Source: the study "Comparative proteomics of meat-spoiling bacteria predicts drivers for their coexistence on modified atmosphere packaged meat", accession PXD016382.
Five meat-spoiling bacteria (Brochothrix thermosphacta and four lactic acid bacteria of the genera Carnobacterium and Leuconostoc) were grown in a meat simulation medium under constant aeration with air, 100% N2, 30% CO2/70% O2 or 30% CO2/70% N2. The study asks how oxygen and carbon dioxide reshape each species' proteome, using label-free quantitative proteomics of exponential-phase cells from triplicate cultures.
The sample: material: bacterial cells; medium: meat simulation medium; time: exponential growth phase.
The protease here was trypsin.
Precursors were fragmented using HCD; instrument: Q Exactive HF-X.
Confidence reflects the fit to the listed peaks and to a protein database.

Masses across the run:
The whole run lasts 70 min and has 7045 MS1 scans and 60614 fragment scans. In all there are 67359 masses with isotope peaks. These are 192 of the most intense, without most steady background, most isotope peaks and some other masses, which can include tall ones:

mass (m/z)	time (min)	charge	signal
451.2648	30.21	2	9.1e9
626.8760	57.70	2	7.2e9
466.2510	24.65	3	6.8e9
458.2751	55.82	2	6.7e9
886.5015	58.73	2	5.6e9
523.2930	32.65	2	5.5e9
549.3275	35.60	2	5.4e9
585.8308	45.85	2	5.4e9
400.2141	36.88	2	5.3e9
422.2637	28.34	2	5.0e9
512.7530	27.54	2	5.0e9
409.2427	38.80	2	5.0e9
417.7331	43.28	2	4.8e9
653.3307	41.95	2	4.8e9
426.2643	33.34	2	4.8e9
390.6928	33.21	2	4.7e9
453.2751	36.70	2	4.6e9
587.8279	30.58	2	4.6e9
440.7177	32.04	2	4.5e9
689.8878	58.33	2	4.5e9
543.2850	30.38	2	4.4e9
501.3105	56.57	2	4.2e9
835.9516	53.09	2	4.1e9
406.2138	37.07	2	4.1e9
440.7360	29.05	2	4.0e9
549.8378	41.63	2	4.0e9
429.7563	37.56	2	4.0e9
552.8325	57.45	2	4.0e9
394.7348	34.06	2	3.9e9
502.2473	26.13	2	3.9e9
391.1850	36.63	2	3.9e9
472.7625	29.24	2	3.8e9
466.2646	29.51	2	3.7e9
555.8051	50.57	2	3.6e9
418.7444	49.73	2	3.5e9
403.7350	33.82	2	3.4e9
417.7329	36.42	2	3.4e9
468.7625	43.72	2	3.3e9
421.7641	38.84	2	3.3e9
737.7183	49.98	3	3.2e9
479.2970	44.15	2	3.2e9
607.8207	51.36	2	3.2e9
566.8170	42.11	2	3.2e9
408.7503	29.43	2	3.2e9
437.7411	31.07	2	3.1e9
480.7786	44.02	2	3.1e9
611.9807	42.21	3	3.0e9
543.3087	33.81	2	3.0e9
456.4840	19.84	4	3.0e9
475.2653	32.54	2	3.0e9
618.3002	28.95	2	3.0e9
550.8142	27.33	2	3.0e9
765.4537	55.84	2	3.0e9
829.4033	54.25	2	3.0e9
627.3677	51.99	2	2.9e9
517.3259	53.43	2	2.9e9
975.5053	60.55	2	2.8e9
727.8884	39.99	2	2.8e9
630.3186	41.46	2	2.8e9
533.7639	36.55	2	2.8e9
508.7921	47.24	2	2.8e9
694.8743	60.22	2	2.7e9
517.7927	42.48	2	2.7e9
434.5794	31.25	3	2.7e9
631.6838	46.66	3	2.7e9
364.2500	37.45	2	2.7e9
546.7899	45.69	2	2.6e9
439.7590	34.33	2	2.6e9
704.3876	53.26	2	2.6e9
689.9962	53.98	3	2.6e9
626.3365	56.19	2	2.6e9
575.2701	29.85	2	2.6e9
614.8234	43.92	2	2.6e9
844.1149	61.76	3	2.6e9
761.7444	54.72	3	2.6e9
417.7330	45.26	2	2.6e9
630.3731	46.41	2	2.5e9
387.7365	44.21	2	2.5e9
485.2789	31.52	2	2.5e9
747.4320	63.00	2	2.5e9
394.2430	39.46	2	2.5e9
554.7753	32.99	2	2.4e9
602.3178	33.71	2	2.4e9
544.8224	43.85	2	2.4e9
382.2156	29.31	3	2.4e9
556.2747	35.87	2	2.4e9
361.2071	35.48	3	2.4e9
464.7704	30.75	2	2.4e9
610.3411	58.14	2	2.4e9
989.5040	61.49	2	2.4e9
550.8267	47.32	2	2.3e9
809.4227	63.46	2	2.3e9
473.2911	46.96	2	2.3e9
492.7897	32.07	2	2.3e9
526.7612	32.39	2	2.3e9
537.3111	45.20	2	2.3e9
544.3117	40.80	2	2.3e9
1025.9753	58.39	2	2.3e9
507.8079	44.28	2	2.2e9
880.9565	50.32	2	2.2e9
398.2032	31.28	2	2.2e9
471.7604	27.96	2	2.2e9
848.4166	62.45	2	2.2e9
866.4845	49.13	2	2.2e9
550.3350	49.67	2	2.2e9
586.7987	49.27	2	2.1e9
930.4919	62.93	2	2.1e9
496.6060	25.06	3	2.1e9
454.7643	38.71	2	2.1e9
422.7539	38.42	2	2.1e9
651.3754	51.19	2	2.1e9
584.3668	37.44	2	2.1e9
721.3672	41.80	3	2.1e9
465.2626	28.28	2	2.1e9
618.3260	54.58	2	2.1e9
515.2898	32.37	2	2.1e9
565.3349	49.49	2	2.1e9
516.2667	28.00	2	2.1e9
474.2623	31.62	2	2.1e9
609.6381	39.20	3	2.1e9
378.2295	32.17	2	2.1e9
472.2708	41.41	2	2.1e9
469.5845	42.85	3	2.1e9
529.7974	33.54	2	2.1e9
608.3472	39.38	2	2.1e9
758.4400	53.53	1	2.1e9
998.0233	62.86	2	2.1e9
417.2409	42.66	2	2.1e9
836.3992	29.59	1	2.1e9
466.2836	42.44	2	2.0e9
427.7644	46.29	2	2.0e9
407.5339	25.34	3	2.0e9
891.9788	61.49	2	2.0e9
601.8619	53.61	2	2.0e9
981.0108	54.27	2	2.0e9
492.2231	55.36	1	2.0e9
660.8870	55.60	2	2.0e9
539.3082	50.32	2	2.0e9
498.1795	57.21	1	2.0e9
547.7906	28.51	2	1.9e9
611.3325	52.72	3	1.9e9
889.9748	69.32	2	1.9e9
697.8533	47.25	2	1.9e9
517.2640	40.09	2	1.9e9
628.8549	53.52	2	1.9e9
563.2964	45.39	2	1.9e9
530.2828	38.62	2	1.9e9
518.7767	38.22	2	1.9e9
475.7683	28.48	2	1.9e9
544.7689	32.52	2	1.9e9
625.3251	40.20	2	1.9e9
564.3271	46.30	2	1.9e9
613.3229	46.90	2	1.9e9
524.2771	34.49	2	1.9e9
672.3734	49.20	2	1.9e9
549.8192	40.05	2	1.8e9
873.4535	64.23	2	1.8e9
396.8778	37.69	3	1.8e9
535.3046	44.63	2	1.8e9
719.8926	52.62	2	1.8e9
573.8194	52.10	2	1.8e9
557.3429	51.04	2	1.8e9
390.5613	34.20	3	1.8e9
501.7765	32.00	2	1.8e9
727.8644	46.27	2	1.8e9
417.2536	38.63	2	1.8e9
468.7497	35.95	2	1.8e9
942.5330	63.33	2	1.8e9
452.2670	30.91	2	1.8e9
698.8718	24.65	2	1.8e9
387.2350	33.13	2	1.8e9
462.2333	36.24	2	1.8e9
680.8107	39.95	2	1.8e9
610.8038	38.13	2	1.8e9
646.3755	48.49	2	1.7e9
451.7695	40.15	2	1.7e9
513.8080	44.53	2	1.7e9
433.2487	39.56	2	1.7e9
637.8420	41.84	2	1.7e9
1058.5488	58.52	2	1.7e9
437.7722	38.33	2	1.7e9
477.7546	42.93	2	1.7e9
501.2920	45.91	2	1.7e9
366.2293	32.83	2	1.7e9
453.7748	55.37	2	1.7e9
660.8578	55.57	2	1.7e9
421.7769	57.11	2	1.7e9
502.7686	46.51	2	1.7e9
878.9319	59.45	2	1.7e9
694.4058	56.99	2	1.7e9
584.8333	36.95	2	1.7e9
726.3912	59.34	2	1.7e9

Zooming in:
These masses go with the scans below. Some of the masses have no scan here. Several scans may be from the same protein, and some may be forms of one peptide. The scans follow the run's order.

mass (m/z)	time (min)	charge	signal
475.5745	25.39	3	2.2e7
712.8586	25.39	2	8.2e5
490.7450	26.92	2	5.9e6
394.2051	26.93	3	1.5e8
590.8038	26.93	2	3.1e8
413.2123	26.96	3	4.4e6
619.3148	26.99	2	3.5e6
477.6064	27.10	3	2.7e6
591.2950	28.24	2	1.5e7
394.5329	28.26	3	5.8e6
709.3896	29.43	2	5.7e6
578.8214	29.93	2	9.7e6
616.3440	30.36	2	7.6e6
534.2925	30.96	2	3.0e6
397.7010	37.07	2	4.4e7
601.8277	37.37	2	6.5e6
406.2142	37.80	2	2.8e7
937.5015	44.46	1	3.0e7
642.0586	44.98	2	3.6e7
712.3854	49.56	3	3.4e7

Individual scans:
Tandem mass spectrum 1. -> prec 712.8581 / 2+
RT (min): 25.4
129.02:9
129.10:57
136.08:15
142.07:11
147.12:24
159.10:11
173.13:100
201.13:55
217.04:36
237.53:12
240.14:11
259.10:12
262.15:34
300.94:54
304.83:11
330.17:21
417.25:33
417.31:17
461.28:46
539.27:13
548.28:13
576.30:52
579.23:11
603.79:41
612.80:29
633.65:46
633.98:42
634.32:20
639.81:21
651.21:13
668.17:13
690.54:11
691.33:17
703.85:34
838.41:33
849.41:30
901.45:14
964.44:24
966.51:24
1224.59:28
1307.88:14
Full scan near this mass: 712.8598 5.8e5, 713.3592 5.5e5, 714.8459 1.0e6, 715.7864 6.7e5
Top candidate: TVEEKFDN(+0.98)AKDK, probability 0.99
Source protein: CsbD family protein (C122C_0589, A0A9Q3SYP7)
Ion assignments:
y1-H2O: 129.10
y1: 147.12
a2: 173.13
b2: 201.13
internal EE: 259.10
y2: 262.15
b3: 330.17
y4: 461.28
y9-H2O++: 539.27
y9++: 548.28
y5: 576.30
y10-H2O++: 603.79
y10++: 612.80
b11++: 639.81
y6: 691.33
parent-H2O++: 703.85
y7: 838.41
b7: 849.41
b8: 964.44
y8: 966.51
y10: 1224.59

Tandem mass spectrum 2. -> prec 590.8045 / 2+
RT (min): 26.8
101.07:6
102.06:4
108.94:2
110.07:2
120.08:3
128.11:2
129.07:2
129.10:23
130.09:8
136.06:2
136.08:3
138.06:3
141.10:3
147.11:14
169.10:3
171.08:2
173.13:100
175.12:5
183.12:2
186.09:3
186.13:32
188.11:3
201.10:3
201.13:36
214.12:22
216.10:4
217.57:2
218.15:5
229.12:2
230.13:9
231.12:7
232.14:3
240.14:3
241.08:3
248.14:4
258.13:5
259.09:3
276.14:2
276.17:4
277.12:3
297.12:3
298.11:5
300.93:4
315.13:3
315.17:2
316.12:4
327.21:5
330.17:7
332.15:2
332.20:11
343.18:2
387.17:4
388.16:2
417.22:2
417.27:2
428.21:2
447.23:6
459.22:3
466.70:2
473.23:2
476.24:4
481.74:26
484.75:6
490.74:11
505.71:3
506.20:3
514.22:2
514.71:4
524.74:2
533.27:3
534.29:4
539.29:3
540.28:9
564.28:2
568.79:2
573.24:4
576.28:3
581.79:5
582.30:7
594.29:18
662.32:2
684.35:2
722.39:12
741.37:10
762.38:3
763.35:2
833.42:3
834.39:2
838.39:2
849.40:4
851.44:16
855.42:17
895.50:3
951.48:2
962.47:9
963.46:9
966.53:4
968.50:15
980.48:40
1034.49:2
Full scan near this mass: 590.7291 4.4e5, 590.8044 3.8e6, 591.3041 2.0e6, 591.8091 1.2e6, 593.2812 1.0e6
Relative to scan 1, this peptide measures about 244.11 Da lighter. Shared peaks include that scan's b2, b3, b7 and y1. Shifted by that mass: scan 1's y5 to 332.20 (y3 here), y6 to 447.23 (y4 here), y7 to 594.29 (y5 here), y8 to 722.39 (y6 here), y10 to 980.48 (y8 here).
Top candidate: TVEEKFDNAK, probability 0.99
Source protein: CsbD family protein (C122C_0589, A0A9Q3SYP7)
Ion assignments:
imm. E: 102.06
imm. F: 120.08
y1-H2O: 129.10
y1-NH3: 130.09
y1: 147.11
a2: 173.13
b2-H2O: 183.12
internal NA: 186.09
b2: 201.13
y2: 218.15
internal VE: 229.12
internal EE-H2O: 241.08
internal EE: 259.09
y3-NH3: 315.17
b3: 330.17
y3: 332.20
y7-H2O++: 417.22
y4: 447.23
b4: 459.22
b8-H2O++: 473.23
y8-H2O++: 481.74
y8++: 490.74
y9++: 540.28
y5-H2O: 576.28
parent-H2O++: 581.79
parent-NH3++: 582.30
y5: 594.29
y6: 722.39
y7-H2O: 833.42
b7: 849.40
y7: 851.44
y8-H2O: 962.47
b8: 963.46
y8: 980.48
b9: 1034.49

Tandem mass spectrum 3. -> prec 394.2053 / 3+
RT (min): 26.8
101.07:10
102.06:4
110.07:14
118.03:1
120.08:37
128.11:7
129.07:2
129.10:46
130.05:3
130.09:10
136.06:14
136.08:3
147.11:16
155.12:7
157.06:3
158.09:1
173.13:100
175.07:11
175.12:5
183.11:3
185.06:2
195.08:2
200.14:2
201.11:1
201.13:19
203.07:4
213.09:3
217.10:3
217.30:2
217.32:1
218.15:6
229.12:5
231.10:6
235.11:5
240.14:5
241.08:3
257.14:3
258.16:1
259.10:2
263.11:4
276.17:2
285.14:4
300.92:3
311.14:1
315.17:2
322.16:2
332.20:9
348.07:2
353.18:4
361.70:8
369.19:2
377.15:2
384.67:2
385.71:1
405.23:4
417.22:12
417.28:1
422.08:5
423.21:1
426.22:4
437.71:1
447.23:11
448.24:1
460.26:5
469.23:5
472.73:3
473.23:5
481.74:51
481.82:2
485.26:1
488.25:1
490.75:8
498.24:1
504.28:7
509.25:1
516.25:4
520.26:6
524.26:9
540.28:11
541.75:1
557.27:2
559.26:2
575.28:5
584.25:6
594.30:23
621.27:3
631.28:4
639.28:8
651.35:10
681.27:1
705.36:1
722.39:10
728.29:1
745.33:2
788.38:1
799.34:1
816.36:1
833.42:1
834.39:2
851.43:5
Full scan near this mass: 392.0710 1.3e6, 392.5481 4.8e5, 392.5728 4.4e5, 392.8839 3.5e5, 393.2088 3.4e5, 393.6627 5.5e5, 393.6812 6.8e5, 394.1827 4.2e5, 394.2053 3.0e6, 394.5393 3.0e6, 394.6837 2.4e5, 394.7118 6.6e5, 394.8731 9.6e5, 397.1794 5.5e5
The same neutral mass as scan 2, at another charge and at about the same time. The peaks in common include scan 2's y2, y3, y4, y5, y6, y7, y8++ and y9++.
Top candidate: TVEEKFDNAK, probability 0.99
Source protein: CsbD family protein (C122C_0589, A0A9Q3SYP7)
Ion assignments:
imm. E: 102.06
imm. F: 120.08
y1-H2O: 129.10
y1-NH3: 130.09
y1: 147.11
a2: 173.13
b2-H2O: 183.11
y2-H2O: 200.14
b2: 201.13
y2: 218.15
internal VE: 229.12
internal EE-CO: 231.10
internal FD-CO: 235.11
internal EE-H2O: 241.08
internal EE: 259.10
internal FD: 263.11
y3-NH3: 315.17
y3: 332.20
y6-NH3++: 353.18
y6++: 361.70
internal FDN: 377.15
y7-H2O++: 417.22
y7++: 426.22
y4: 447.23
b8-H2O++: 473.23
y8-H2O++: 481.74
y8++: 490.75
y9++: 540.28
y5: 594.30
y6-NH3: 705.36
y6: 722.39
y7-H2O: 833.42
y7: 851.43

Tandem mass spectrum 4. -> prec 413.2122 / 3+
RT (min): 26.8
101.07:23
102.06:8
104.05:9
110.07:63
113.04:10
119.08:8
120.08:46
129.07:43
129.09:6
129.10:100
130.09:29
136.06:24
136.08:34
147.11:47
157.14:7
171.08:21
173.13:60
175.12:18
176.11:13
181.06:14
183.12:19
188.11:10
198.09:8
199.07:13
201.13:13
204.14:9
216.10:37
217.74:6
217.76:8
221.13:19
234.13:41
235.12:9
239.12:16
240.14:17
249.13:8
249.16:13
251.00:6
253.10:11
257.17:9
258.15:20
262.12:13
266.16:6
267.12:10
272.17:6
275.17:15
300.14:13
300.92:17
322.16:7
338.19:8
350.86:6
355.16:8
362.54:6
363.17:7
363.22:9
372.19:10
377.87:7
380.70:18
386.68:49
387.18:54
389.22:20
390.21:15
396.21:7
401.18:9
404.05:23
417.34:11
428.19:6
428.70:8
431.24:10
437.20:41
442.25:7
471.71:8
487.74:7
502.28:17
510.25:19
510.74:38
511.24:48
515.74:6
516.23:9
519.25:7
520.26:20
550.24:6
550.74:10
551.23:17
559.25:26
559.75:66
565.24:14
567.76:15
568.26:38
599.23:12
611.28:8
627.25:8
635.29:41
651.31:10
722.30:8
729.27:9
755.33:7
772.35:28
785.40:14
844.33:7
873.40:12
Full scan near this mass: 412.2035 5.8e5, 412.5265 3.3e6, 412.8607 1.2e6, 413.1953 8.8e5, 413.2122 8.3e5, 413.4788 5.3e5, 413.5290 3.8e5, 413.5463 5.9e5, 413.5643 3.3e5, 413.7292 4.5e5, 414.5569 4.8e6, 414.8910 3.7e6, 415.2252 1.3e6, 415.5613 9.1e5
Top candidate: no peptide assigned

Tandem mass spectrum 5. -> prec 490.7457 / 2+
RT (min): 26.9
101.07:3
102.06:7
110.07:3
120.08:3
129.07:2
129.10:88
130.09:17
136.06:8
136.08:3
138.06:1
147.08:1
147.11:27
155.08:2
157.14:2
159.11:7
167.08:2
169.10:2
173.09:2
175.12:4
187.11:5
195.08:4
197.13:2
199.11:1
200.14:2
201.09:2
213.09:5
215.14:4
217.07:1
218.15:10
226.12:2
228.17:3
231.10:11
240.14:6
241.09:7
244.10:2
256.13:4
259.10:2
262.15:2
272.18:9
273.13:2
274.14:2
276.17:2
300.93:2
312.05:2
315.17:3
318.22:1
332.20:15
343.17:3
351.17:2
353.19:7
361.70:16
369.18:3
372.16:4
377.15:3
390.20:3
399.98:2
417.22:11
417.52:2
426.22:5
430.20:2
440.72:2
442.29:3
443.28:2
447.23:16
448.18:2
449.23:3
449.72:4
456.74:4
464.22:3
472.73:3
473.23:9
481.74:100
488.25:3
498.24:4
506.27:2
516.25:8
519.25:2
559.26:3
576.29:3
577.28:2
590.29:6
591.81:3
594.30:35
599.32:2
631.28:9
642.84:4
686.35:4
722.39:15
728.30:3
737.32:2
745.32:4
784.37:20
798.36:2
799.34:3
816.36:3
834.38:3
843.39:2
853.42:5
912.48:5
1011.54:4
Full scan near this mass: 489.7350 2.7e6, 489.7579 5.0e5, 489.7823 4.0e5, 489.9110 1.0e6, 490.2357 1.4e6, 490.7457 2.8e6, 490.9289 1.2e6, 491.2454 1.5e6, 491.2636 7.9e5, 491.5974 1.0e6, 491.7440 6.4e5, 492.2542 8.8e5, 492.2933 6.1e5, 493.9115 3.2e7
Compared with scan 3, the neutral mass is about 200.12 Da lighter. The two peak together, so the shorter may have broken off the longer in the ion source. The peaks in common include that scan's y1, y2, y3, y4, y5, y6, y6++ and y7++.
Top candidate: EEKFDNAK, probability 0.99
Source protein: CsbD family protein (C122C_0589, A0A9Q3SYP7)
Ion assignments:
a1: 102.06
imm. F: 120.08
y1-H2O: 129.10
y1-NH3: 130.09
y1: 147.11
y2-H2O: 200.14
y2: 218.15
a2: 231.10
b2-H2O: 241.09
b2: 259.10
y3-NH3: 315.17
y3: 332.20
y6-NH3++: 353.19
y6++: 361.70
b3-H2O: 369.18
internal FDN: 377.15
y7-H2O++: 417.22
y7++: 426.22
y4-NH3: 430.20
y4: 447.23
parent-H2O++: 481.74
b4-H2O: 516.25
y5-H2O: 576.29
y5: 594.30
b5-H2O: 631.28
y6: 722.39
b6-H2O: 745.32
b7-H2O: 816.36
b7: 834.38

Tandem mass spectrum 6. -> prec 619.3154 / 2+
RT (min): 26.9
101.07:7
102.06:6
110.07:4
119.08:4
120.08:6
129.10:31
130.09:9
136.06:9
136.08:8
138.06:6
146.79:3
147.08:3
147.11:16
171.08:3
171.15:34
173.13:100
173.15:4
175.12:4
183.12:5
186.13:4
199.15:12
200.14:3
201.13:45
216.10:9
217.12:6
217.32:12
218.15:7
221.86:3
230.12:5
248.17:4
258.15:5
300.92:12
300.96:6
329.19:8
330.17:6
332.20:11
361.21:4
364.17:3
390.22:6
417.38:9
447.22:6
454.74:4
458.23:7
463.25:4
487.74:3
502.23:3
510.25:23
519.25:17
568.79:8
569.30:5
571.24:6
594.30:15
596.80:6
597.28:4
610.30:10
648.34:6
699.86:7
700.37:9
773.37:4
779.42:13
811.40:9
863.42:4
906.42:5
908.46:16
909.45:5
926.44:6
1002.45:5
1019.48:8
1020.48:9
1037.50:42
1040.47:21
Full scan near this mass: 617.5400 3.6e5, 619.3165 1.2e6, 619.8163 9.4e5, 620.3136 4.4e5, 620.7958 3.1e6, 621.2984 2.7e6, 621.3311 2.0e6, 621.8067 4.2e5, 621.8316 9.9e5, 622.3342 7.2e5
Relative to scan 2, this peptide measures about 57.02 Da heavier. Shared peaks include scan 2's b2, b3, y1, y2, y3, y4 and y5. Moved by the same mass: scan 2's b7 to 906.42, b8 to 1020.48, y6 to 779.42, y7 to 908.46, y8 to 1037.50.
Top candidate: TVEEK(+57.02)FDNAK, probability 0.75
Source protein: CsbD family protein (C122C_0589, A0A9Q3SYP7), if the peptide is right
Ion assignments:
imm. E: 102.06
imm. F: 120.08
y1-H2O: 129.10
y1-NH3: 130.09
y1: 147.11
a2: 173.13
b2-H2O: 183.12
b2: 201.13
y2: 218.15
b3: 330.17
y3: 332.20
y6++: 390.22
y4: 447.22
y7++: 454.74
b8-NH3++: 502.23
y8-H2O++: 510.25
y8++: 519.25
y9++: 568.79
y5: 594.30
y6: 779.42
b7: 906.42
y7: 908.46
b8-H2O: 1002.45
y8-H2O: 1019.48
b8: 1020.48
y8: 1037.50

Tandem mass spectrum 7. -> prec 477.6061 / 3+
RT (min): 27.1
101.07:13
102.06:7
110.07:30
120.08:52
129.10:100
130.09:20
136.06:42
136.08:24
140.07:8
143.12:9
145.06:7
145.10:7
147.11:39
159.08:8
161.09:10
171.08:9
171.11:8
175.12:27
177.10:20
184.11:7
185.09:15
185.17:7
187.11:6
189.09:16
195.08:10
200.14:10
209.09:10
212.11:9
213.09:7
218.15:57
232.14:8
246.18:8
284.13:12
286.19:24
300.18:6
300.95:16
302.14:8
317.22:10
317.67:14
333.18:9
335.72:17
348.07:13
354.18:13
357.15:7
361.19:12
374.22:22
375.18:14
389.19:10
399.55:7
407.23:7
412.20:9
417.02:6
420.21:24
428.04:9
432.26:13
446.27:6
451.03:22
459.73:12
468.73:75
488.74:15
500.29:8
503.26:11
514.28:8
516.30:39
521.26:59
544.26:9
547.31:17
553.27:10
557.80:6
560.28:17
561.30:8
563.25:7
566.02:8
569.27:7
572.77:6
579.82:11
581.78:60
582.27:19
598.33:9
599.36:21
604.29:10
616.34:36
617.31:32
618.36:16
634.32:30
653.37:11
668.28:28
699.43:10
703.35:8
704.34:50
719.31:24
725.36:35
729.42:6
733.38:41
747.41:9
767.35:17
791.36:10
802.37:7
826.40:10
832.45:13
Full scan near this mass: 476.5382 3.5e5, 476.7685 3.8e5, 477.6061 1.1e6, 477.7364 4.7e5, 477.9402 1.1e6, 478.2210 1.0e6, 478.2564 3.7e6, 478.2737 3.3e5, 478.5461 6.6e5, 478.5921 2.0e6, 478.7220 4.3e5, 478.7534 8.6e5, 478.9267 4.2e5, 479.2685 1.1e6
Top candidate: AKDK(+57.02)VVDATEAVK, probability 0.35 / AKD(+57.02)KVVDATEAVK, probability 0.35
Positional isomers that this scan does not fully resolve.
Source protein: CsbD family protein (C122C_0589, A0A9Q3SYP7), if the peptide is right
Ion assignments (best match):
imm. E: 102.06
y1-H2O: 129.10
y1-NH3: 130.09
y1: 147.11
b2: 200.14
y2: 246.18
b5++: 300.18
y3: 317.22
b7++: 407.23
y4: 446.27
b4: 500.29
b10++: 557.80
b5: 599.36
y11++: 616.34
y6: 618.36
y7: 733.38
y8: 832.45

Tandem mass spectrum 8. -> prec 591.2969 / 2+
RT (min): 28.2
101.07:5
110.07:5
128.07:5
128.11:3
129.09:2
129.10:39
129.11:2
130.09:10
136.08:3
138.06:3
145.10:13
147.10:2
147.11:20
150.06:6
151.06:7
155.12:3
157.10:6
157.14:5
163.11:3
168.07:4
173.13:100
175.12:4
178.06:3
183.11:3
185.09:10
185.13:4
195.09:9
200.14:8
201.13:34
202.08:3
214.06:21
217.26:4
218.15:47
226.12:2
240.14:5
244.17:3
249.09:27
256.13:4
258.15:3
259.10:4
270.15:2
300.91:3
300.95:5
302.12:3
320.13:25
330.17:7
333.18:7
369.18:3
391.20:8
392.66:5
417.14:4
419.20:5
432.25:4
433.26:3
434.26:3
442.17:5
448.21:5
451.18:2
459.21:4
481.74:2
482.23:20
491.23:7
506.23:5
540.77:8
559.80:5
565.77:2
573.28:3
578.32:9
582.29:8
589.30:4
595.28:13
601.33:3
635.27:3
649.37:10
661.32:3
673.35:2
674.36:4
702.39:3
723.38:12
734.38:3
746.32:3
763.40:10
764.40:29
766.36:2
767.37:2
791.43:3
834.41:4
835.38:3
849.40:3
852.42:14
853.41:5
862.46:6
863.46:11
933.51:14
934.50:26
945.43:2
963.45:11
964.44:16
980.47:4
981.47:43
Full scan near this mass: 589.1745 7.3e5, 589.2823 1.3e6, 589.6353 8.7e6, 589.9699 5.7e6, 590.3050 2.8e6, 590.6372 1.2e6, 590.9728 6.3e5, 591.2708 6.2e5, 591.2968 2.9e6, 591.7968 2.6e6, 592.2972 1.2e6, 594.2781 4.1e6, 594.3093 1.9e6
Against scan 2, this peptide measures about 0.98 Da heavier. Recurring here: scan 2's b2, b3, b4, y1 and y2. Moved by the same mass: scan 2's b8 to 964.44, y3 to 333.18, y4 to 448.21, y5 to 595.28, y6 to 723.38.
Top candidate: TVEEKFDN(+0.98)AK, probability 0.99
Source protein: CsbD family protein (C122C_0589, A0A9Q3SYP7)
Ion assignments:
y1-H2O: 129.10
y1-NH3: 130.09
y1: 147.11
a2: 173.13
b2-H2O: 183.11
y2-H2O: 200.14
b2: 201.13
y2: 218.15
internal EK-H2O: 240.14
internal EK: 258.15
internal EE: 259.10
b3: 330.17
y3: 333.18
internal KFD: 391.20
y4: 448.21
b4: 459.21
y8-H2O++: 482.23
y8++: 491.23
internal KFDN(+0.98): 506.23
y9++: 540.77
parent-H2O++: 582.29
y5: 595.28
y6: 723.38
b6: 734.38
y7-H2O: 834.41
y7: 852.42
y8-H2O: 963.45
b8: 964.44
y8: 981.47

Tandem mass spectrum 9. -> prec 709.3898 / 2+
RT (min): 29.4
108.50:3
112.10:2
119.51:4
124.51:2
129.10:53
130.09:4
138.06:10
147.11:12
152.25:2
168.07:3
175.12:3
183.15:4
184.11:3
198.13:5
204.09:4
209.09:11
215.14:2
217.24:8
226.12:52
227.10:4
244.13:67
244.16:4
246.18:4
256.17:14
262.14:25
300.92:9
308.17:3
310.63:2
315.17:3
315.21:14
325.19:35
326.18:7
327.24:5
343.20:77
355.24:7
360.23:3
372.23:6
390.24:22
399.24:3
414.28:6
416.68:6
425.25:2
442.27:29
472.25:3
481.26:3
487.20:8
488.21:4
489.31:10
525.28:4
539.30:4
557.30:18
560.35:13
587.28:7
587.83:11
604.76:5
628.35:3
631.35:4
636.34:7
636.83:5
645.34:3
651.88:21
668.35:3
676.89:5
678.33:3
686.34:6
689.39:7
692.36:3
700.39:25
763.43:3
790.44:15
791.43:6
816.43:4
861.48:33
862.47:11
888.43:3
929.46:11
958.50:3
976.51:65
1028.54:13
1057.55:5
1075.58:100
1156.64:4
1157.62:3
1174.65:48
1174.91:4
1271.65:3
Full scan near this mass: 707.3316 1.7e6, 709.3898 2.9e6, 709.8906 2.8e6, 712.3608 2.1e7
Top candidate: DKVVDATEAVKDK, probability 0.99
Source protein: CsbD family protein (C122C_0589, A0A9Q3SYP7)
Ion assignments:
y1-H2O: 129.10
y1-NH3: 130.09
y1: 147.11
b2-H2O: 226.12
b2-NH3: 227.10
b2: 244.13
y2: 262.14
a3: 315.21
b3-H2O: 325.19
b3-NH3: 326.18
internal KVV: 327.24
b3: 343.20
y3-H2O: 372.23
y3: 390.24
a4: 414.28
b4-NH3: 425.25
b4: 442.27
y4: 489.31
b5: 557.30
y5: 560.35
y11++: 587.83
b6: 628.35
b12++: 636.34
y12++: 651.88
y6: 689.39
parent-H2O++: 700.39
y7: 790.44
y8: 861.48
b9: 929.46
y9-H2O: 958.50
y9: 976.51
b10: 1028.54
y10-H2O: 1057.55
y10: 1075.58
b11: 1156.64
y11-NH3: 1157.62
y11: 1174.65
b12: 1271.65

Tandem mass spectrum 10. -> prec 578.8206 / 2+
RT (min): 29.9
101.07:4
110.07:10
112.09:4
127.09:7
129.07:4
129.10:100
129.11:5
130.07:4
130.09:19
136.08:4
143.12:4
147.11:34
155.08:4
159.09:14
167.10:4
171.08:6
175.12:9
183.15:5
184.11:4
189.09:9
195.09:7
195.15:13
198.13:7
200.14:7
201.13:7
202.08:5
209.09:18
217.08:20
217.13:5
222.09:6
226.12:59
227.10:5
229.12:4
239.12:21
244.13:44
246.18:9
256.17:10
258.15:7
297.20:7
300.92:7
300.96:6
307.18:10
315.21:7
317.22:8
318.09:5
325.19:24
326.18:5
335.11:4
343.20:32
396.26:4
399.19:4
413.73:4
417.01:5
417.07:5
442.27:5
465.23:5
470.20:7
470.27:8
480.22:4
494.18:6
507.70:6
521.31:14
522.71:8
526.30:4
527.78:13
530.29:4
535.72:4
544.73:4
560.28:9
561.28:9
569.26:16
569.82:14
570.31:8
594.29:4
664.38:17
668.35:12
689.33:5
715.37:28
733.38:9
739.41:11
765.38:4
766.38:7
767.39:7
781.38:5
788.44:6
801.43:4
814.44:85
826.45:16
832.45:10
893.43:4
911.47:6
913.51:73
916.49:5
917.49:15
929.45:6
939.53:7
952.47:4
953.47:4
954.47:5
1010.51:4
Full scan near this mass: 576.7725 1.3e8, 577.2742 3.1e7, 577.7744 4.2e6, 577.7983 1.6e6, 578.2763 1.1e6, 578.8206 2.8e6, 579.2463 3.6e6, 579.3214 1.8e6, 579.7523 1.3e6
Top candidate: DKVVD(-18.01)ATEAVK, probability 0.45 / DKVVDAT(-18.01)EAVK, probability 0.25 / DKVVDATE(-18.01)AVK, probability 0.15
Positional isomers that this scan does not fully resolve.
Source protein: CsbD family protein (C122C_0589, A0A9Q3SYP7)
Ion assignments (best match):
y1-H2O: 129.10
y1-NH3: 130.09
y1: 147.11
b2-H2O: 226.12
b2-NH3: 227.10
b2: 244.13
y2: 246.18
a3: 315.21
y3: 317.22
b3-H2O: 325.19
b3-NH3: 326.18
b3: 343.20
b4: 442.27
y10++: 521.31
y5-NH3: 530.29
parent-H2O++: 569.82
parent-NH3++: 570.31
y7: 715.37
y8: 814.44
b9: 911.47
y9: 913.51

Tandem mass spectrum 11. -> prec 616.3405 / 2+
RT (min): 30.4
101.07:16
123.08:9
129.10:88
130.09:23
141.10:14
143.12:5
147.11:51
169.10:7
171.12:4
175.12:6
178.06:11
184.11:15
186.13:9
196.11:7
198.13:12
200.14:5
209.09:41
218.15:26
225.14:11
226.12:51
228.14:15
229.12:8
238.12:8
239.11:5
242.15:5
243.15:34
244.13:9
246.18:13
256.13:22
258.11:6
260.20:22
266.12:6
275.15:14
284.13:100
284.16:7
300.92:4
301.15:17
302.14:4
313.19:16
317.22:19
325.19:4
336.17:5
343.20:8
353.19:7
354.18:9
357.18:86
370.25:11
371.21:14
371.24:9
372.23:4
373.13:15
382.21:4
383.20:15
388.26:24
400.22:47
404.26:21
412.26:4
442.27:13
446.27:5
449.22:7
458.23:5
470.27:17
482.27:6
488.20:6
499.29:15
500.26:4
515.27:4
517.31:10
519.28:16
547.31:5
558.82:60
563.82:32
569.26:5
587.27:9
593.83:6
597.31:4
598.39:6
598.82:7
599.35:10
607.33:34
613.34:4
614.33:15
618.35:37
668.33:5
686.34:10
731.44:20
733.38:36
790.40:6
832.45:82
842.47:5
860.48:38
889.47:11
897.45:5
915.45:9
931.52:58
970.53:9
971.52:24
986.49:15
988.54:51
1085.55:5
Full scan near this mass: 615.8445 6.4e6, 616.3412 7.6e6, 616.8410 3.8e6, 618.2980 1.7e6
Top candidate: DK(+57.02)VVDATEAVK, probability 0.55 / (+57.02)-DKVVDATEAVK, probability 0.15
Positional isomers that this scan does not fully resolve.
Source protein: CsbD family protein (C122C_0589, A0A9Q3SYP7), if the peptide is right
Ion assignments (best match):
y1-H2O: 129.10
y1-NH3: 130.09
y1: 147.11
y2: 246.18
b2-NH3: 284.13
b2: 301.15
internal ATE: 302.14
y3: 317.22
a3: 372.23
b3-H2O: 382.21
b3-NH3: 383.20
b3: 400.22
y4: 446.27
b8-H2O++: 449.22
b8++: 458.23
b4-NH3: 482.27
b4: 499.29
y5: 547.31
y10++: 558.82
parent-H2O++: 607.33
b5: 614.33
y6: 618.35
b6-NH3: 668.33
y7: 733.38
y8: 832.45
b8-H2O: 897.45
b8: 915.45
y9: 931.52
b9: 986.49

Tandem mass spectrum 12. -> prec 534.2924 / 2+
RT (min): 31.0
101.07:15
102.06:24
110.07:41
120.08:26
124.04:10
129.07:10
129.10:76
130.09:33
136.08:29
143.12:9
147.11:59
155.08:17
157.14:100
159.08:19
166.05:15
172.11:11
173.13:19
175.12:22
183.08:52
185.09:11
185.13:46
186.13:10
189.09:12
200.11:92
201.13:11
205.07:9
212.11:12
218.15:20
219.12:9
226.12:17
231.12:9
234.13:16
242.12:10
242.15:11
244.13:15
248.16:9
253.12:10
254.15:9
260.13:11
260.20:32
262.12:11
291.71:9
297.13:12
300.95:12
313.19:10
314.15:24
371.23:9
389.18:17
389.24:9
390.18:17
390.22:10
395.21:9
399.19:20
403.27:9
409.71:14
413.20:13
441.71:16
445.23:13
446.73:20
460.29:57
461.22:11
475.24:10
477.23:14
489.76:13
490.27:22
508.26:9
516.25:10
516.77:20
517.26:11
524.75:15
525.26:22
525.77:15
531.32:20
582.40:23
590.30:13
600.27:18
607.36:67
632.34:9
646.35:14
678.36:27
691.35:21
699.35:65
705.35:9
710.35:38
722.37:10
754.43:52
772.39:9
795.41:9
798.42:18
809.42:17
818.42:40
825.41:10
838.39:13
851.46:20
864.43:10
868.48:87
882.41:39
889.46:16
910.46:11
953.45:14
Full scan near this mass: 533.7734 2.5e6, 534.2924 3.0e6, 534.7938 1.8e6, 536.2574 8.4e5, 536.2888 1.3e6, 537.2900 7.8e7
Top candidate: AQNFFGK(+57.02)AK, probability 0.90
Source protein: CsbD family protein (C122C_0589, A0A9Q3SYP7)
Ion assignments:
imm. Q: 101.07
imm. F: 120.08
y1-H2O: 129.10
y1-NH3: 130.09
y1: 147.11
a2: 172.11
b2-NH3: 183.08
b2: 200.11
y2-NH3: 201.13
y2: 218.15
b3-NH3: 297.13
b3: 314.15
internal QNF: 390.18
y3: 403.27
y4: 460.29
b4: 461.22
y8-NH3++: 490.27
y5: 607.36
y6: 754.43
y7-NH3: 851.46
y7: 868.48

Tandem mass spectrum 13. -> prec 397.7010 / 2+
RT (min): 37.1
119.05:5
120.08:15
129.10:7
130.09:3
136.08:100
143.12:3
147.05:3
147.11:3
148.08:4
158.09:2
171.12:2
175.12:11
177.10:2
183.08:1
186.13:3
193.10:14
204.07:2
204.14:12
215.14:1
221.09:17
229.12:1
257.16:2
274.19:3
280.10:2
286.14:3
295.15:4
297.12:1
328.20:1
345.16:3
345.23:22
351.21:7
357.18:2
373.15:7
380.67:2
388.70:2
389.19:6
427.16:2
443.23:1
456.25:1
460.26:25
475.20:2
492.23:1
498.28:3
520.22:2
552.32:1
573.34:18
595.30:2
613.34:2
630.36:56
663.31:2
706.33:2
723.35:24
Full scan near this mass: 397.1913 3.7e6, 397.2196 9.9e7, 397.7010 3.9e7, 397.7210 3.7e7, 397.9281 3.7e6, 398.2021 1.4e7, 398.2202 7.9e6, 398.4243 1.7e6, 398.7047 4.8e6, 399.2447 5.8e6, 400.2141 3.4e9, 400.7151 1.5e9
Top candidate: AQ(-17.03)NFFGK, probability 0.45 / AQN(-17.03)FFGK, probability 0.30
Positional isomers that this scan does not fully resolve.
Source protein: CsbD family protein (C122C_0589, A0A9Q3SYP7), if the peptide is right
Ion assignments (best match):
imm. F: 120.08
y1-H2O: 129.10
y1-NH3: 130.09
y1: 147.11
b2: 183.08
y2-H2O: 186.13
y2: 204.14
b3-NH3: 280.10
b3: 297.12
y3: 351.21
parent-NH3++: 389.19
b4-NH3: 427.16
y4: 498.28
y5-NH3: 595.30
y6-NH3: 706.33
y6: 723.35

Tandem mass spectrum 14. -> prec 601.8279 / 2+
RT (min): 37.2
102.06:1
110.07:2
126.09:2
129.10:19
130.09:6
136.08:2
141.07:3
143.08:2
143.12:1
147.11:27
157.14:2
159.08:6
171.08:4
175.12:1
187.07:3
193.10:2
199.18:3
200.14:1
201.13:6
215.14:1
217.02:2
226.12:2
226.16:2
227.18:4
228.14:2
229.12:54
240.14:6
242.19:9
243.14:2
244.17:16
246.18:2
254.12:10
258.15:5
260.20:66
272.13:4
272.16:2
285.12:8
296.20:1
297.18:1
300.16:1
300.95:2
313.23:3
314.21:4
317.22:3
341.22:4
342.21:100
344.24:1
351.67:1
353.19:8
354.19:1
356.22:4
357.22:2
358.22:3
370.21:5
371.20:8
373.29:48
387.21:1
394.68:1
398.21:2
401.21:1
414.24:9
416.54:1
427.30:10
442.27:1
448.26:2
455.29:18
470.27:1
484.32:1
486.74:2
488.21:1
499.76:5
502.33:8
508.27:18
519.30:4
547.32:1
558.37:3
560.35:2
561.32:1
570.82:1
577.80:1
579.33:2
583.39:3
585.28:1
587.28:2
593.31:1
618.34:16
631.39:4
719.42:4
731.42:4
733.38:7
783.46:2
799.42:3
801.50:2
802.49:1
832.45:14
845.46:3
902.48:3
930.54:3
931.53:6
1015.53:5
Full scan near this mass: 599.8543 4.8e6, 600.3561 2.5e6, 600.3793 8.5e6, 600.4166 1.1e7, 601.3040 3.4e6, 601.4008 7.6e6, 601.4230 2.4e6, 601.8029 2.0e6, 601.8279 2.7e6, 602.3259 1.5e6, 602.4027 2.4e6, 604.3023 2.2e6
Top candidate: (+27.99)-DKVVDATEAVK, probability 0.50 / DK(+27.99)VVDATEAVK, probability 0.30
Positional isomers that this scan does not fully resolve.
Source protein: CsbD family protein (C122C_0589, A0A9Q3SYP7), if the peptide is right
Ion assignments (best match):
imm. E: 102.06
y1-H2O: 129.10
y1-NH3: 130.09
y1: 147.11
y2: 246.18
b2-H2O: 254.12
b2: 272.13
y3: 317.22
b3-H2O: 353.19
b3: 371.20
a4: 442.27
b4: 470.27
y5: 547.32
parent-NH3++: 593.31
y7: 733.38
y8: 832.45
y9: 931.53

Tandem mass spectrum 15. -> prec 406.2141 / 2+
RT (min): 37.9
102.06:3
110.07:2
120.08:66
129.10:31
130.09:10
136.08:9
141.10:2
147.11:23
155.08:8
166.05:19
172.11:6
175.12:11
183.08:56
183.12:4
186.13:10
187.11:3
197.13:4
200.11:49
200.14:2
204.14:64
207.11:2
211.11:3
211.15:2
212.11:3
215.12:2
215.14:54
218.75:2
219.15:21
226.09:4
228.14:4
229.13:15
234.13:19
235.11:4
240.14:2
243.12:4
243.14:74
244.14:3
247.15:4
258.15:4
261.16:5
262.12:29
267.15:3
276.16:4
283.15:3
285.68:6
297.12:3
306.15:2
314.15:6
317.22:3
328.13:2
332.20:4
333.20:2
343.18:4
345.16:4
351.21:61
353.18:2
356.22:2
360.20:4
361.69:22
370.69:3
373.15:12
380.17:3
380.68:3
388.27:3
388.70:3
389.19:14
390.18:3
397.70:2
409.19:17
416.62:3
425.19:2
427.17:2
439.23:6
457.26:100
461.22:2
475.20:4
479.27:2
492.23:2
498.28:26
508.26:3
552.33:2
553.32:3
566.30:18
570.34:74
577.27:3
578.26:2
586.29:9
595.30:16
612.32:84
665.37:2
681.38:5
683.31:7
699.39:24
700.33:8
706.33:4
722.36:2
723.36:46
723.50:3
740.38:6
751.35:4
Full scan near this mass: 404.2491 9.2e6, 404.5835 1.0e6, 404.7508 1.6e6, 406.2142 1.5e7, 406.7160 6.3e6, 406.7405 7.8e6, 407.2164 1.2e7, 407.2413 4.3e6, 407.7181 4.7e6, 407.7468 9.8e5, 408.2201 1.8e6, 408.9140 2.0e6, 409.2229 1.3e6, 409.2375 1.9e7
Against scan 12, this peptide measures about 256.16 Da lighter. Recurring here: that scan's b2, b3, b4 and y1. Shifted by that mass: that scan's y4 to 204.14 (y2 here), y5 to 351.21 (y3 here), y6 to 498.28 (y4 here), y7 to 612.32 (y5 here).
Top candidate: AQNFFGK, probability 0.99
Source protein: CsbD family protein (C122C_0589, A0A9Q3SYP7)
Ion assignments:
imm. F: 120.08
y1-H2O: 129.10
y1-NH3: 130.09
y1: 147.11
a2: 172.11
b2-NH3: 183.08
y2-H2O: 186.13
y2-NH3: 187.11
b2: 200.11
y2: 204.14
internal NF-CO: 234.13
internal NF: 262.12
b3-NH3: 297.12
b3: 314.15
y3-H2O: 333.20
y3: 351.21
y6++: 370.69
internal QNF: 390.18
parent-NH3++: 397.70
internal NFF: 409.19
b4: 461.22
y4: 498.28
y5-NH3: 595.30
y5: 612.32
y6-NH3: 723.36
y6: 740.38

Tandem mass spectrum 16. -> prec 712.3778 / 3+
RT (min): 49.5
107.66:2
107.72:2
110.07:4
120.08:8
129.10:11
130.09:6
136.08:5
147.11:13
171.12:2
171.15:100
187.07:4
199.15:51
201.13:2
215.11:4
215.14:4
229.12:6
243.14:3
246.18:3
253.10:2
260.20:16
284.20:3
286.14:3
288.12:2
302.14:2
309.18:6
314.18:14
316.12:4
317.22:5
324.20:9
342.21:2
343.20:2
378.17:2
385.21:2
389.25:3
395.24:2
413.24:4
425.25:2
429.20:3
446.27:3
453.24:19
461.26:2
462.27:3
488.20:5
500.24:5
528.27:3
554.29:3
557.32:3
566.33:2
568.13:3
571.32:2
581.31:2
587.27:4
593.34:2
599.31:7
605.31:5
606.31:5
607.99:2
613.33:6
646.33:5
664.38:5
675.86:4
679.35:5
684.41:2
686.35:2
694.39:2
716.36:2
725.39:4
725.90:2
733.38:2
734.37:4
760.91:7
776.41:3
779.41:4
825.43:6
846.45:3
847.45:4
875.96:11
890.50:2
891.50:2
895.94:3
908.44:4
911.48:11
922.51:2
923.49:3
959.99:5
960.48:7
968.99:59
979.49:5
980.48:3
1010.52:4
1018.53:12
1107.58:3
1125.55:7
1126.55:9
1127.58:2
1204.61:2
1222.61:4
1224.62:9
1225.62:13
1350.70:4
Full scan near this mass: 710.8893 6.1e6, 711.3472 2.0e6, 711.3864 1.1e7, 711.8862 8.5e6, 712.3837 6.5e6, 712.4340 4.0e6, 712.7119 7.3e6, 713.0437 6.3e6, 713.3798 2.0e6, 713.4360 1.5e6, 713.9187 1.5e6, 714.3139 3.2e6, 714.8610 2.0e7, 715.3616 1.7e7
Top candidate: VVDATEAVKDKAEDAFEAVK, probability 0.99
Source protein: CsbD family protein (C122C_0589, A0A9Q3SYP7)
Ion assignments:
imm. F: 120.08
y1-H2O: 129.10
y1-NH3: 130.09
y1: 147.11
internal AV: 171.12
a2: 171.15
internal DA: 187.07
b2: 199.15
internal VD: 215.11
y2: 246.18
internal VDA: 286.14
internal DAT: 288.12
internal ATE: 302.14
b3: 314.18
internal AED: 316.12
y3: 317.22
internal VKD: 343.20
b4: 385.21
y4: 446.27
y10++: 554.29
y18+++: 646.33
y6: 664.38
y12++: 675.86
y19+++: 679.35
b7: 686.35
y13++: 725.39
y14++: 760.91
y7: 779.41
y15++: 825.43
y16++: 875.96
y8: 908.44
y17++: 911.48
y18-H2O++: 959.99
y18-NH3++: 960.48
y18++: 968.99
y9: 979.49
b10-H2O: 1010.52
y19++: 1018.53
y10: 1107.58
y11-H2O: 1204.61
y11: 1222.61
y12: 1350.70

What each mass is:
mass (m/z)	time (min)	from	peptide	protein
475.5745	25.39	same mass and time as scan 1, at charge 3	TVEEKFDN(+0.98)AKDK	CsbD family protein (A0A9Q3SYP7)
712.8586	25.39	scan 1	TVEEKFDN(+0.98)AKDK	CsbD family protein (A0A9Q3SYP7)
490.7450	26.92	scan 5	EEKFDNAK	CsbD family protein (A0A9Q3SYP7)
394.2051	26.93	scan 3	TVEEKFDNAK	CsbD family protein (A0A9Q3SYP7)
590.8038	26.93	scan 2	TVEEKFDNAK	CsbD family protein (A0A9Q3SYP7)
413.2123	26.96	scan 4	unknown	-
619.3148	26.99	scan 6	TVEEK(+57.02)FDNAK (uncertain)	CsbD family protein (A0A9Q3SYP7), if the peptide is right
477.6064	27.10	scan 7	AKDK(+57.02)VVDATEAVK (only a guess)	CsbD family protein (A0A9Q3SYP7), if the peptide is right
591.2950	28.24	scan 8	TVEEKFDN(+0.98)AK	CsbD family protein (A0A9Q3SYP7)
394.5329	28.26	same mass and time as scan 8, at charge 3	TVEEKFDN(+0.98)AK	CsbD family protein (A0A9Q3SYP7)
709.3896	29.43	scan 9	DKVVDATEAVKDK	CsbD family protein (A0A9Q3SYP7)
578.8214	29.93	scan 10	DKVVD(-18.01)ATEAVK (site uncertain)	CsbD family protein (A0A9Q3SYP7)
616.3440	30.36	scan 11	DK(+57.02)VVDATEAVK (uncertain)	CsbD family protein (A0A9Q3SYP7), if the peptide is right
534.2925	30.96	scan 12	AQNFFGK(+57.02)AK	CsbD family protein (A0A9Q3SYP7)
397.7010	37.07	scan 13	AQ(-17.03)NFFGK (only a guess)	CsbD family protein (A0A9Q3SYP7), if the peptide is right
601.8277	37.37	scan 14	(+27.99)-DKVVDATEAVK (uncertain)	CsbD family protein (A0A9Q3SYP7), if the peptide is right
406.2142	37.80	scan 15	AQNFFGK	CsbD family protein (A0A9Q3SYP7)
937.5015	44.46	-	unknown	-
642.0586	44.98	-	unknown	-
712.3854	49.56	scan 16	VVDATEAVKDKAEDAFEAVK	CsbD family protein (A0A9Q3SYP7)

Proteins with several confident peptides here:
- Scans 1, 2, 3, 5, 8, 9, 10, 12, 15 and 16: 8 peptides of CsbD family protein (C122C_0589, A0A9Q3SYP7). These scans cover residues 2-13 and 37-67 of its 75 residues. Scans 6, 7, 11, 13 and 14 may belong here too.